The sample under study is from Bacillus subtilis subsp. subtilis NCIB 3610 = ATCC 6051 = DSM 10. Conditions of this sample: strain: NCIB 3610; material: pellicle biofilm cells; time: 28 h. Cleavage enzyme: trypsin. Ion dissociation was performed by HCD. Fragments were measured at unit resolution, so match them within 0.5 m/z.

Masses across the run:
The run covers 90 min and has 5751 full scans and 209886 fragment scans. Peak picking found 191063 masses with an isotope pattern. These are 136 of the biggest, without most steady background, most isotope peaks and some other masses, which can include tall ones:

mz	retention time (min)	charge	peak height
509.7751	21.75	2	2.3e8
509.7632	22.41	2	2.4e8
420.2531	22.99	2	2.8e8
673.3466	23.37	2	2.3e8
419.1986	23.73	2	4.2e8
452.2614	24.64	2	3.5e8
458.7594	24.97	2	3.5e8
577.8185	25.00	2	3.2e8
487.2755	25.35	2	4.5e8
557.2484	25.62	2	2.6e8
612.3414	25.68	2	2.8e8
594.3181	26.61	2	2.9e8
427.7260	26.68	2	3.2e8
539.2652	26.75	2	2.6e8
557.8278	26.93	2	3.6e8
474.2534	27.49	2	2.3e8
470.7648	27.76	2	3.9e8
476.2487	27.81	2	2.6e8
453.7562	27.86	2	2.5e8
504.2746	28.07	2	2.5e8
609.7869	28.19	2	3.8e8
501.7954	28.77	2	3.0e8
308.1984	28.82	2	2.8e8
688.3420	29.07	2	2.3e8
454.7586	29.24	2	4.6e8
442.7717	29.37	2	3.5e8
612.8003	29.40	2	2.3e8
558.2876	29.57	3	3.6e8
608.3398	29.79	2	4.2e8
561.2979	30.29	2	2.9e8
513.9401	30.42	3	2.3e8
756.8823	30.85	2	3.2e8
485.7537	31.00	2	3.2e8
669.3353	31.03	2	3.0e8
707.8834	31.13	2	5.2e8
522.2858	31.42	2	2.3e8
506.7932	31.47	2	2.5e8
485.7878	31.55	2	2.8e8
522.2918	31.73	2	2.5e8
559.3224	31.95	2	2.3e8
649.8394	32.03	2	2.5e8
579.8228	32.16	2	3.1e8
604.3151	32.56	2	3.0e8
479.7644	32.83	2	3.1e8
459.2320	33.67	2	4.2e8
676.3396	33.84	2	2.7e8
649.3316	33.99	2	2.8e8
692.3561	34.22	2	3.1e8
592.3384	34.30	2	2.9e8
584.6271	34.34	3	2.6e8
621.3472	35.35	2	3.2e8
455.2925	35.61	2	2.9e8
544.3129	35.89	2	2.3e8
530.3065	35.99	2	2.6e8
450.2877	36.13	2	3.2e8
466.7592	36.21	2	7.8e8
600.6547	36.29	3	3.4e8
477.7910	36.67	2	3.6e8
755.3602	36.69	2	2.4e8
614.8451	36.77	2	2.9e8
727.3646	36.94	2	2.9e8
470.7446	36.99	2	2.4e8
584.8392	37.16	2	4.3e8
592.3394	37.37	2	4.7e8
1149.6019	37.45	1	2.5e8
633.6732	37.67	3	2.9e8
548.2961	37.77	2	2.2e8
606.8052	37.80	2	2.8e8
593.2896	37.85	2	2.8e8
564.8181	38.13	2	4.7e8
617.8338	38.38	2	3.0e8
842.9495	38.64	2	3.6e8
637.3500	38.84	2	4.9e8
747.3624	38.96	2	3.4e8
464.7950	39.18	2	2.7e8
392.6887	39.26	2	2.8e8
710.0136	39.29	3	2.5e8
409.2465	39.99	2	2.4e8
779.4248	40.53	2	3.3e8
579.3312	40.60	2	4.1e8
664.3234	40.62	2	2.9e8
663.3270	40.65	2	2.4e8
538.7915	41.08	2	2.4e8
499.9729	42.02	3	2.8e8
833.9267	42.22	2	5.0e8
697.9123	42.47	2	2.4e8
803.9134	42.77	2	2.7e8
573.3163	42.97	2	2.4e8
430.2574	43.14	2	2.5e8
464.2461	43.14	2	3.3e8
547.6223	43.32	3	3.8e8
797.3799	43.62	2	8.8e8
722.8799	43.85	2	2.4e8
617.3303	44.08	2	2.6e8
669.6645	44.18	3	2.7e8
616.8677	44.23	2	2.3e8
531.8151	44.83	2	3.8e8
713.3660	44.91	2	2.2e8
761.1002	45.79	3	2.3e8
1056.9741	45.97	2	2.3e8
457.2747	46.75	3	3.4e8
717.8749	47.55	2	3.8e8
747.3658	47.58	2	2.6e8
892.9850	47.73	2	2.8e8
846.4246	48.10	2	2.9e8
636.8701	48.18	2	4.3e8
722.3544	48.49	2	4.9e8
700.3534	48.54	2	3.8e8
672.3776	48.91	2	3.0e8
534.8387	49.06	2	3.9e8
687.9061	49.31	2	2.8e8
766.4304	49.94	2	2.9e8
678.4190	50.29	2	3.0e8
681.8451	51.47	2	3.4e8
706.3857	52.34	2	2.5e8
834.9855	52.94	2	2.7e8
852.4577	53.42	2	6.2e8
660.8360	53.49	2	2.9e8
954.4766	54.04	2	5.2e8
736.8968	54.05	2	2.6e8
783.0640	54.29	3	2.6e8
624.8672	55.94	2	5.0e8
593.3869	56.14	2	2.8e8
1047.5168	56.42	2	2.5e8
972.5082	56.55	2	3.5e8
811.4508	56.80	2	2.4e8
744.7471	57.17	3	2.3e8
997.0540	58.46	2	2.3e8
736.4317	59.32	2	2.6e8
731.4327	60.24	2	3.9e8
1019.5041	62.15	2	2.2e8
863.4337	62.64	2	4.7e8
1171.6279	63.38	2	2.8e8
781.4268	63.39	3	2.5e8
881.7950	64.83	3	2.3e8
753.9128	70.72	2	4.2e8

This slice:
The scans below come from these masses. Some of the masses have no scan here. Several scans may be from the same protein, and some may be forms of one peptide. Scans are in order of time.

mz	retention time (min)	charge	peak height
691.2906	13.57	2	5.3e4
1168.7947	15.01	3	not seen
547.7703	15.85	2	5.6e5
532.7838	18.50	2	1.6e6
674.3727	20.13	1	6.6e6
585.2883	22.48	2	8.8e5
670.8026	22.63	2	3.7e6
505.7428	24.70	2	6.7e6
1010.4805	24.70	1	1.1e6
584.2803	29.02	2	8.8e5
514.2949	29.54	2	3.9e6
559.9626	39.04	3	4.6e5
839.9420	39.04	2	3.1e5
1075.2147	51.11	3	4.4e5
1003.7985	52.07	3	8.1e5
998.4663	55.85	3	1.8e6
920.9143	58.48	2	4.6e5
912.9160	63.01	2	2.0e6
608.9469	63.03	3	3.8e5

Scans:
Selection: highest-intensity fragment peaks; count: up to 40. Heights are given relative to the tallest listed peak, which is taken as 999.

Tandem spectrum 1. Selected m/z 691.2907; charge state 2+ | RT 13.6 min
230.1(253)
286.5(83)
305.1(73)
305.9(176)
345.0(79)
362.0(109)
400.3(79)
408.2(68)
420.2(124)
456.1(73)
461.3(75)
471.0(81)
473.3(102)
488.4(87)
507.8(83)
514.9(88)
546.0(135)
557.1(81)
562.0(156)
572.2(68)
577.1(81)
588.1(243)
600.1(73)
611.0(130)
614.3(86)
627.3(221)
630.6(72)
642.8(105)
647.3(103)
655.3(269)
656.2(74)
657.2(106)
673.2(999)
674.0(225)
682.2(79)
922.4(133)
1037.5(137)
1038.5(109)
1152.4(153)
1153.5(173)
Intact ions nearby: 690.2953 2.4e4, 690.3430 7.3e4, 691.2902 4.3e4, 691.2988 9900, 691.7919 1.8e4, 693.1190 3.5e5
Ranking:
  TQDDTQTDDSQK	90%
From: Penicillin-binding protein 1A/1B (ponA, P39793)
Explained peaks: {"b2+": 230.1, "y10+": 1152.4, "y9+": 1037.5, "y8+": 922.4, "y3+": 362.0, "y9+ iso1": 1038.5, "b3+": 345.0, "precursor-H2O++": 682.2}

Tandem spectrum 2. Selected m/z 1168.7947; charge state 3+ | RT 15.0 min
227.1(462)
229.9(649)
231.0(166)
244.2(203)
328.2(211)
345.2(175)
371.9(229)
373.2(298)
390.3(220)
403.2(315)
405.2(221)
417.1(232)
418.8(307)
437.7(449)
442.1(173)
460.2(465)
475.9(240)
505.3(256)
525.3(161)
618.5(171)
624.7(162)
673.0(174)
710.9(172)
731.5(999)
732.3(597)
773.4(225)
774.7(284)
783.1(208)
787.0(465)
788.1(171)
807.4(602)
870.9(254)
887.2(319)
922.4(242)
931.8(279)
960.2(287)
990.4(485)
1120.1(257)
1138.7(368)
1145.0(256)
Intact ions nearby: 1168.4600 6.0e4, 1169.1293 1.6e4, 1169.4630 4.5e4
Ranking:
  TQDDTQTDDSQKDDGQTDQDQTDDSTNDQDK as its M+1 isotope	85%
From: Penicillin-binding protein 1A/1B (ponA, P39793)
Explained peaks: {"b2+": 229.9, "y7+": 807.4, "b4+": 460.2, "y10+": 1138.7, "y3-NH3+": 373.2, "y4+": 505.3, "y8+": 922.4, "b7-NH3+": 773.4, "y3+": 390.3, "b3-NH3+": 328.2, "y2-H2O+": 244.2, "b3+": 345.2, "b4-H2O+": 442.1}

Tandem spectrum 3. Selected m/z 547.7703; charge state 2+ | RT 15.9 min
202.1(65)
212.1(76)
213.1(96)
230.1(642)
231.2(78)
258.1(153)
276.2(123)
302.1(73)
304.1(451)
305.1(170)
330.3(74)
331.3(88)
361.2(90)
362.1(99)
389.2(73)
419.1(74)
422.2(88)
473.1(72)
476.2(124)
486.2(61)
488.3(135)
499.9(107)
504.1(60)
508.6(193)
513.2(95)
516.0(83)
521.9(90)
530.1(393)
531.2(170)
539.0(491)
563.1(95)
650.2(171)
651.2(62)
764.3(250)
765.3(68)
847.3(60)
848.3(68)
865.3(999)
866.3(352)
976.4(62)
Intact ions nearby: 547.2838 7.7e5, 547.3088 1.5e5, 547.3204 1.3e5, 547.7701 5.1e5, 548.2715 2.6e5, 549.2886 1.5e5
Ranking:
  TQTNSSSIEK	99%
From: Penicillin-binding protein 1A/1B (ponA, P39793)
Explained peaks: {"y8+": 865.3, "b2+": 230.1, "precursor-H2O++": 539.0, "y8+ iso1": 866.3, "y7+": 764.3, "y6+": 650.2, "y2-H2O+": 258.1, "y9-H2O++": 488.3, "y4+": 476.2, "y2+": 276.2, "b2-NH3+": 213.1, "y5+": 563.1, "b3+": 331.3, "b2-H2O+": 212.1, "y3+": 389.2, "y7+ iso1": 765.3, "y8-NH3+": 848.3, "a2+": 202.1, "y6+ iso1": 651.2, "y9-NH3+": 976.4, "y8-H2O+": 847.3}

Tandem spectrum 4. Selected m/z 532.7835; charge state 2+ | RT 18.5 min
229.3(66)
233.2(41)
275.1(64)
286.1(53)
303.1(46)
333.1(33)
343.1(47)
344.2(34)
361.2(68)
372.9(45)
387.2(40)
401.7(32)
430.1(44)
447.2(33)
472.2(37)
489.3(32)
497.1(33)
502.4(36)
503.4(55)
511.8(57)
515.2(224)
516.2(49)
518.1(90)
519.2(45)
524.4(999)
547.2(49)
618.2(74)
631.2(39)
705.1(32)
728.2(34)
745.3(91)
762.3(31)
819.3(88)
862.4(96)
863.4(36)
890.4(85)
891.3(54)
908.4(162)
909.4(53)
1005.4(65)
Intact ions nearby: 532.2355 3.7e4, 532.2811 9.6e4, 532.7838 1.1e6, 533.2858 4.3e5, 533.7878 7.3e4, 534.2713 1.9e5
Ranking:
  RYNIASGGAR	99%
From: Penicillin-binding protein 1A/1B (ponA, P39793)
Explained peaks: {"y9+": 908.4, "a9+": 862.4, "y8+ or b7-NH3+": 745.3, "y6+": 518.1, "b8+": 819.3, "b9+": 890.4, "b5+": 618.2, "y3-NH3+": 286.1, "y9+ iso1": 909.4, "b4+": 547.2, "y4-NH3+": 343.1, "y5-NH3+": 430.1, "y7+": 631.2, "y8-NH3+": 728.2, "y5+": 447.2, "b6+": 705.1, "b7+": 762.3}

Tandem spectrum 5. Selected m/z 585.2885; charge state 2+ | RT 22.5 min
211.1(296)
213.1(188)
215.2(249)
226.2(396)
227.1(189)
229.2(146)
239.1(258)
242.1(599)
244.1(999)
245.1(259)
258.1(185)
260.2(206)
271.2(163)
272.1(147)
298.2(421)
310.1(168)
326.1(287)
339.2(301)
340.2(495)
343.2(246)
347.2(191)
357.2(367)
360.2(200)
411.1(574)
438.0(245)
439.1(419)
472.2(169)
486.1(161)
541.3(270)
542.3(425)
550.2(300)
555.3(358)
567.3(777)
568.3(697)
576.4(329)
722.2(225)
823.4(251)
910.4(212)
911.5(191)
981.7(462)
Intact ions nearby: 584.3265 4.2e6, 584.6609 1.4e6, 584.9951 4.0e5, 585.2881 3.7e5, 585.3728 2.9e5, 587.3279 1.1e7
Ranking:
  STASTSYEVPK	99%
From: Penicillin-binding protein 1A/1B (ponA, P39793)
Explained peaks: {"y2+": 244.1, "b3-H2O+": 242.1, "y9+": 981.7, "y10++": 542.3, "y2-H2O+": 226.2, "precursor-H2O++": 576.4, "y3-NH3+": 326.1, "y7+": 823.4, "y3+": 343.2, "y6+": 722.2, "y8+": 910.4, "b3+": 260.2, "b4+": 347.2, "y4+": 472.2}

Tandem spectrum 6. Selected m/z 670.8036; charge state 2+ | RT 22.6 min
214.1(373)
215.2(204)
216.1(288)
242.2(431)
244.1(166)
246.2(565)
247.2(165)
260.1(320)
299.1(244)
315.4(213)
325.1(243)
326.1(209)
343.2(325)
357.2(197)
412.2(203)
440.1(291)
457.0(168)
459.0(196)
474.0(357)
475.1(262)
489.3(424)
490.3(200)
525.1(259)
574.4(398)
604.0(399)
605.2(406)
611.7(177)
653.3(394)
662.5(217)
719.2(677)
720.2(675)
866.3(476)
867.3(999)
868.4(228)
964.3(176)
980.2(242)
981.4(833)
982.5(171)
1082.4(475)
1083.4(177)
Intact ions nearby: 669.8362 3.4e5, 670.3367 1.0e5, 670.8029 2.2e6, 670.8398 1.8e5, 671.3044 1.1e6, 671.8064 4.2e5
Ranking:
  TGTTNFDDNEVK	99%
From: Penicillin-binding protein 1A/1B (ponA, P39793)
Explained peaks: {"y6+": 719.2, "y2+": 246.2, "y7+": 866.3, "b3-H2O+": 242.2, "y4+": 489.3, "y5+": 604.0, "b3+": 260.1, "y8+": 980.2, "y3-H2O+": 357.2, "b5-H2O+": 457.0}

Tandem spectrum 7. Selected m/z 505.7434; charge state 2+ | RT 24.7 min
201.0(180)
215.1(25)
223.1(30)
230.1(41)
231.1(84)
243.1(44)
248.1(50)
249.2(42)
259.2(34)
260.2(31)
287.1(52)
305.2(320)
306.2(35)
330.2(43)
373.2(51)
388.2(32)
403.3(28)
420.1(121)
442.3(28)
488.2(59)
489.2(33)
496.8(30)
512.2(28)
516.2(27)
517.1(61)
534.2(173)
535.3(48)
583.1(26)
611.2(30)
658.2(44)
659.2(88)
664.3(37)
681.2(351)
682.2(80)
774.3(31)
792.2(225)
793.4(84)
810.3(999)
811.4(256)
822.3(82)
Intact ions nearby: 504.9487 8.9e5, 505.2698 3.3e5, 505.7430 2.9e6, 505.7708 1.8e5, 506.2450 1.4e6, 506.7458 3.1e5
Ranking:
  SIEFNDGTK	99%
From: Penicillin-binding protein 1A/1B (ponA, P39793)
Explained peaks: {"y7+": 810.3, "y6+": 681.2, "y3+": 305.2, "y7+ iso1": 811.4, "y7-H2O+": 792.2, "b2+": 201.0, "y5+": 534.2, "y4+": 420.1, "y2-NH3+": 231.1, "y7-H2O+ iso1": 793.4, "y6+ iso1": 682.2, "y5-NH3+": 517.1, "y3-H2O+": 287.1, "y2+": 248.1, "y5+ iso1": 535.3, "b3+": 330.2, "y2-H2O+": 230.1, "y6-NH3+": 664.3, "precursor-H2O++": 496.8, "y5-H2O+": 516.2}

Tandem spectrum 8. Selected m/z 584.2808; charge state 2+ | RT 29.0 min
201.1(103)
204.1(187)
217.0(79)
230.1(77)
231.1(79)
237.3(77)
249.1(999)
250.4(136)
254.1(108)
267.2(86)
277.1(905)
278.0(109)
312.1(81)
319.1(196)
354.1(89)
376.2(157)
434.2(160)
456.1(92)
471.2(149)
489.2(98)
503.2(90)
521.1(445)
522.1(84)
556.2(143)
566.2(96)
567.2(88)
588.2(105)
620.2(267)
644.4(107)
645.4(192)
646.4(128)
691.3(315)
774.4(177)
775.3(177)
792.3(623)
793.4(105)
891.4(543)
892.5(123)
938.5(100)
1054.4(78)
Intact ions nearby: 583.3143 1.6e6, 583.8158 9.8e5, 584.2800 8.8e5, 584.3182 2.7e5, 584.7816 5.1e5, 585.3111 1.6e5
Ranking:
  FEVTAVSDDGK	99%
From: Penicillin-binding protein 1A/1B (ponA, P39793)
Explained peaks: {"a2+": 249.1, "b2+": 277.1, "y8+": 792.3, "y9+": 891.4, "y5+": 521.1, "y7+": 691.3, "y6+": 620.2, "y3+": 319.1, "y2+": 204.1, "y8-H2O+": 774.4, "y4+": 434.2, "b3+": 376.2, "y9+ iso1": 892.5, "y8+ iso1": 793.4, "y5-H2O+": 503.2, "y5+ iso1": 522.1}

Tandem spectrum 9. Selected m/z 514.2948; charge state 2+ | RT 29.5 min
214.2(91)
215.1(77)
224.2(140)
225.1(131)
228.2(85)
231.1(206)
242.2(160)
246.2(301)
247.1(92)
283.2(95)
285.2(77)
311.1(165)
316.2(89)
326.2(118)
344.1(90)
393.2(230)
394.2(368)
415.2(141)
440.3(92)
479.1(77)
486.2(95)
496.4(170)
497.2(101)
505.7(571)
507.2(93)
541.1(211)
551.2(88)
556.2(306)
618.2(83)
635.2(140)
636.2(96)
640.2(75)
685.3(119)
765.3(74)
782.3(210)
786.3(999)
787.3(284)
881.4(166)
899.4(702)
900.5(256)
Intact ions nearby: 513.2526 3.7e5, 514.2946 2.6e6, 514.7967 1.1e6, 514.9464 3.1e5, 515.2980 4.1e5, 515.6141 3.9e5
Ranking:
  KLTEYFVK	99%
From: Penicillin-binding protein 1A/1B (ponA, P39793)
Explained peaks: {"y6+": 786.3, "y7+": 899.4, "y6++": 394.2, "y4+": 556.2, "y2+": 246.2, "y6+ iso1": 787.3, "y7+ iso1": 900.5, "y3+": 393.2, "b6+": 782.3, "b7+": 881.4, "b2+": 242.2, "b5+": 635.2, "b2-H2O+": 224.2, "y5+": 685.3, "b3-NH3+": 326.2, "a2+": 214.2, "b5-NH3+": 618.2, "b6-NH3+": 765.3}

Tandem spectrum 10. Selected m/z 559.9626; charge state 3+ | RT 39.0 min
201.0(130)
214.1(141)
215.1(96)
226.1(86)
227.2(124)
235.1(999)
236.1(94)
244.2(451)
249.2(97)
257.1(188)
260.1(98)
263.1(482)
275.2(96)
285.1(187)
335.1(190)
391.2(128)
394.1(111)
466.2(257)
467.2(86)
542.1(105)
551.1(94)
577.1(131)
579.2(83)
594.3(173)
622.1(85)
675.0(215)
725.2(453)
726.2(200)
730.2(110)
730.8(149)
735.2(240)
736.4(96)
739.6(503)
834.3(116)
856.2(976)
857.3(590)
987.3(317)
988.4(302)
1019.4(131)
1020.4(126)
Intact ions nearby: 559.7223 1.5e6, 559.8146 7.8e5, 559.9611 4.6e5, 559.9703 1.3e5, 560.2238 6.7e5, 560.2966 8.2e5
Ranking:
  SIEFNDGTKLDLTPK	60%
From: Penicillin-binding protein 1A/1B (ponA, P39793), if the peptide is right
Explained peaks: {"y13++": 739.6, "y2+": 244.2, "y12++": 675.0, "b2+": 201.0, "y2-NH3+": 227.2, "y2-H2O+": 226.1}

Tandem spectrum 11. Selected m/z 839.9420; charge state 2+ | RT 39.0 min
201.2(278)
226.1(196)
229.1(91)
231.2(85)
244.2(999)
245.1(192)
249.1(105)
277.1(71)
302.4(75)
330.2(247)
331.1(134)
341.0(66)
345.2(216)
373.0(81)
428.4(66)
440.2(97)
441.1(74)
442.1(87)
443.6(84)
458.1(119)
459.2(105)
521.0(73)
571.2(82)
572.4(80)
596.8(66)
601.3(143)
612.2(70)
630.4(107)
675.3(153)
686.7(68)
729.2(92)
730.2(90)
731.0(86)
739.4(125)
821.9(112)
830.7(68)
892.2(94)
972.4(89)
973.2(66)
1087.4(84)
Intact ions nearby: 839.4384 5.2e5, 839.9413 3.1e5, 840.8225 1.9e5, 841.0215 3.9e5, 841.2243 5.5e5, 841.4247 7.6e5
Ranking:
  SIEFNDGTKLDLTPK as its M+1 isotope	99%
From: Penicillin-binding protein 1A/1B (ponA, P39793)
Explained peaks: {"y2+": 244.2, "b2+": 201.2, "b3+": 330.2, "y3+": 345.2, "y2-H2O+": 226.1, "y11++": 601.3, "y13++": 739.4, "y4+": 458.1, "y4-H2O+": 440.2, "y9+": 972.4, "y10+ or b10-H2O+": 1087.4, "a3+": 302.4, "precursor-H2O++": 830.7, "y9+ iso1": 973.2}

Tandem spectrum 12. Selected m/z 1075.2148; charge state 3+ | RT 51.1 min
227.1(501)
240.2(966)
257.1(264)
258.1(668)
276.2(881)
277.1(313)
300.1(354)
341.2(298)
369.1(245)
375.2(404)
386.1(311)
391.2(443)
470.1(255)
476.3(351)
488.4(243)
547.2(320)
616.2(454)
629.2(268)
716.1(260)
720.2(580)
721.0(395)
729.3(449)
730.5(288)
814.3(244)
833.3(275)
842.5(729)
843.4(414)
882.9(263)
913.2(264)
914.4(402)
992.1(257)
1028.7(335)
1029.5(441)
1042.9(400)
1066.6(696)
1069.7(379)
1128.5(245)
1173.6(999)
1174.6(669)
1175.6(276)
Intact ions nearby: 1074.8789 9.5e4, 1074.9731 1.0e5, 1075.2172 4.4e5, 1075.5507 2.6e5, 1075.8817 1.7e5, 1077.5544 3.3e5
Ranking:
  RIFAQLIADVDDGSGSFEKPDSVVEATVEK as its M+1 isotope	90%
From: Penicillin-binding protein 1A/1B (ponA, P39793)
Explained peaks: {"y11+": 1173.6, "y2+": 276.2, "b7+": 842.5, "y11+ iso1": 1174.6, "b5+": 616.2, "b6+": 729.3, "b7+ iso1": 843.4, "y3+": 375.2, "y4+": 476.3, "b9+": 1028.7, "y5+": 547.2, "y15++": 833.3, "y13++": 716.1, "b16-H2O++": 814.3, "b4+": 488.4}

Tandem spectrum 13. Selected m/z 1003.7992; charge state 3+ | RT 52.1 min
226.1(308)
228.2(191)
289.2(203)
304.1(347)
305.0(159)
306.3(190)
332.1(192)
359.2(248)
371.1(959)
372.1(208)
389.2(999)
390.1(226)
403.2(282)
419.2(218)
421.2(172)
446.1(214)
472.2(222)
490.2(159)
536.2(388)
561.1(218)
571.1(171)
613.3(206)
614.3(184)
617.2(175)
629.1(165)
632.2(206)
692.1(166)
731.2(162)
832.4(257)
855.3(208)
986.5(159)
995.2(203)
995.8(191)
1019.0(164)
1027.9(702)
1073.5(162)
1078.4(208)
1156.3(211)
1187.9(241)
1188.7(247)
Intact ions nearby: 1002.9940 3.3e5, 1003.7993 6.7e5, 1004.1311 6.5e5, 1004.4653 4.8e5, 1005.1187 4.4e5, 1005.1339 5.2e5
Ranking:
  DSWFVGYTPQYTAAVWTGM[Oxidation]GENEAGKK	90%
From: Penicillin-binding protein 1A/1B (ponA, P39793)
Explained peaks: {"b3+": 389.2, "b3-H2O+": 371.1, "y19++": 1027.9, "b4+": 536.2, "y4+": 403.2, "y8+": 832.4, "y22++": 1187.9, "b3+ iso1": 390.1, "b7+": 855.3, "y20++": 1078.4, "b3-H2O+ iso1": 372.1, "y3+": 332.1, "b5-H2O+": 617.2, "b6+": 692.1, "y9++": 490.2}

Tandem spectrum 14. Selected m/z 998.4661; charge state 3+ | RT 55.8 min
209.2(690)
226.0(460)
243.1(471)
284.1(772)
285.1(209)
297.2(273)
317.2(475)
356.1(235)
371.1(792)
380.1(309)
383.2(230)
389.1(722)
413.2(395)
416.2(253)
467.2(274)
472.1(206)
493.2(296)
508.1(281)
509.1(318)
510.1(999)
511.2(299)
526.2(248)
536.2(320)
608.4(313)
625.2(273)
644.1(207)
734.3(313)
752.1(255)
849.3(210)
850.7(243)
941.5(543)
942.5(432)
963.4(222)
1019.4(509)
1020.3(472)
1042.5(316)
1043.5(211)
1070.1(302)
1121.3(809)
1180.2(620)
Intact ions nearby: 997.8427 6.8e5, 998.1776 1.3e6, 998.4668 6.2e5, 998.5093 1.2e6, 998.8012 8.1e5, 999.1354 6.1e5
Compared with scan 13, the neutral mass is about 16.00 Da lighter. The peaks in common include that scan's b3+ and b4+. Shifted by that mass, divided by the ion's charge: scan 13's y19++ to 1019.4, y20++ to 1070.1, y22++ to 1180.2.
Ranking:
  DSWFVGYTPQYTAAVWTGMGENEAGKK	90%
From: Penicillin-binding protein 1A/1B (ponA, P39793)
Explained peaks: {"y11+": 1121.3, "b3-H2O+": 371.1, "b3+": 389.1, "y22++": 1180.2, "y19++": 1019.4, "b4+": 536.2, "y20++": 1070.1, "y14+++": 493.2, "a4+": 508.1, "y9+": 963.4}

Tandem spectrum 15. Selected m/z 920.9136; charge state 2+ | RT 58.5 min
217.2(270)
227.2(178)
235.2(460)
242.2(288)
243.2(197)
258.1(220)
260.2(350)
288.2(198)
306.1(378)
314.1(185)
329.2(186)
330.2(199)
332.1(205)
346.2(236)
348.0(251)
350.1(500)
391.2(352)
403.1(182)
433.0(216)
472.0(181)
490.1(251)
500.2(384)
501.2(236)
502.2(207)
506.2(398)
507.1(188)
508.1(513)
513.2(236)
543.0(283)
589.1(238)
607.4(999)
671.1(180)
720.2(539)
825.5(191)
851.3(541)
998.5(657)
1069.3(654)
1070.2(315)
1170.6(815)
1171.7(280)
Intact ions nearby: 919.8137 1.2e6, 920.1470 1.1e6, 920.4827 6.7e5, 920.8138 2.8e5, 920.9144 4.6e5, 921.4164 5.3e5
Ranking:
  SAM[Oxidation]SDYTAFMITDMLK	99%
From: Penicillin-binding protein 1A/1B (ponA, P39793)
Explained peaks: {"y5+": 607.4, "y10+": 1170.6, "y8+": 998.5, "y9+": 1069.3, "y7+": 851.3, "y6+": 720.2, "b5+": 508.1, "y4+": 506.2, "y8++": 500.2, "b3+": 306.1, "y3+": 391.2, "y2+": 260.2, "y9+ iso1": 1070.2, "y2-H2O+": 242.2, "y10+ iso1": 1171.7, "b5-H2O+": 490.1, "b3-H2O+": 288.2, "b6+": 671.1}

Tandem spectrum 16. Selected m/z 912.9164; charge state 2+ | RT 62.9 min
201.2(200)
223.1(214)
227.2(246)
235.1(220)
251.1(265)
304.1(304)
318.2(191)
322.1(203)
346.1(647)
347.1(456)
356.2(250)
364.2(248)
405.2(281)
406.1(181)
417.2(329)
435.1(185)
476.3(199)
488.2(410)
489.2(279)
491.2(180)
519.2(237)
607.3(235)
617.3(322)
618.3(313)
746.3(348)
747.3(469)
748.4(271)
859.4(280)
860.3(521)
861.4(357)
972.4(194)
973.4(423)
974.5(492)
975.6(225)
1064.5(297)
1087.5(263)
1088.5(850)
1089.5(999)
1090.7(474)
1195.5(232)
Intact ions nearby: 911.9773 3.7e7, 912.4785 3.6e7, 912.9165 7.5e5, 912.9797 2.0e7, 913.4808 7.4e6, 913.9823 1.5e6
Ranking:
  SAMSDYTAFMITDMLK	60%
From: Penicillin-binding protein 1A/1B (ponA, P39793), if the peptide is right
Explained peaks: {"b9+": 974.5, "b10-H2O+": 1087.5, "y5+": 607.3, "b9+ iso1": 975.6}

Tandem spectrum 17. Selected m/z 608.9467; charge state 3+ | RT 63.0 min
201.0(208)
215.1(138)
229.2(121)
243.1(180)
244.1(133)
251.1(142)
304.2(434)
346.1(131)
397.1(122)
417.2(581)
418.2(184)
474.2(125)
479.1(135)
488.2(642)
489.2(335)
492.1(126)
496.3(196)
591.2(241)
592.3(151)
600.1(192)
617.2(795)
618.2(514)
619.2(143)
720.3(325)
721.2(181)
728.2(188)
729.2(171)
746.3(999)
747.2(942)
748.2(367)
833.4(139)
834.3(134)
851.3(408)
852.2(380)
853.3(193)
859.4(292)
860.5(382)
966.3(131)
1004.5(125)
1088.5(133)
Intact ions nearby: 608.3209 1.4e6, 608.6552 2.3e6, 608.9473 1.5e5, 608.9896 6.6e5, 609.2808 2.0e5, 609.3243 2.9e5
Against scan 15, this peptide measures about 15.99 Da lighter. The peaks in common include that scan's y6+ and y7+. Moved by the same mass: that scan's b5+ to 492.1.
Ranking:
  SAMSDYTAFMITDMLK	90%
From: Penicillin-binding protein 1A/1B (ponA, P39793)
Explained peaks: {"b9++": 488.2, "y5++": 304.2, "y7+": 851.3, "y6+": 720.3, "a7+": 728.2, "y6+ iso1": 721.2, "y7-H2O+": 833.4, "b5+": 492.1, "b5-H2O+": 474.2}

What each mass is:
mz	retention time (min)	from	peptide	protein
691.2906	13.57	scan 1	TQDDTQTDDSQK	ponA
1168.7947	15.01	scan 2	TQDDTQTDDSQKDDGQTDQDQTDDSTNDQDK as its M+1 isotope	ponA
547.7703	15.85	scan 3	TQTNSSSIEK	ponA
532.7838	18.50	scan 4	RYNIASGGAR	ponA
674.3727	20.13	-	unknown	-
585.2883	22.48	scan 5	STASTSYEVPK	ponA
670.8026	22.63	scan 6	TGTTNFDDNEVK	ponA
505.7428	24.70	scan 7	SIEFNDGTK	ponA
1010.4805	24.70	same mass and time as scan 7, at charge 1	SIEFNDGTK	ponA
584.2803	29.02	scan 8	FEVTAVSDDGK	ponA
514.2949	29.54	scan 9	KLTEYFVK	ponA
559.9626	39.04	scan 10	SIEFNDGTKLDLTPK (uncertain)	ponA, if the peptide is right
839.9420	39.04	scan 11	SIEFNDGTKLDLTPK as its M+1 isotope	ponA
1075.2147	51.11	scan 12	RIFAQLIADVDDGSGSFEKPDSVVEATVEK as its M+1 isotope	ponA
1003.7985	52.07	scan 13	DSWFVGYTPQYTAAVWTGM[Oxidation]GENEAGKK	ponA
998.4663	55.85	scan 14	DSWFVGYTPQYTAAVWTGMGENEAGKK	ponA
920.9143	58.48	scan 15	SAM[Oxidation]SDYTAFMITDMLK	ponA
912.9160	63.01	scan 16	SAMSDYTAFMITDMLK (uncertain)	ponA, if the peptide is right
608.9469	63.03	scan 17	SAMSDYTAFMITDMLK	ponA

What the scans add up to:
- Scans 1, 2, 3, 4, 5, 6, 7, 8, 9, 11, 12, 13, 14, 15 and 17: 13 peptides of Penicillin-binding protein 1A/1B (ponA, P39793). These scans cover residues 520-534, 537-552, 574-622, 634-663, 680-687, 770-791, 814-844 and 903-912 of its 914 residues. Scans 10 and 16 may belong here too.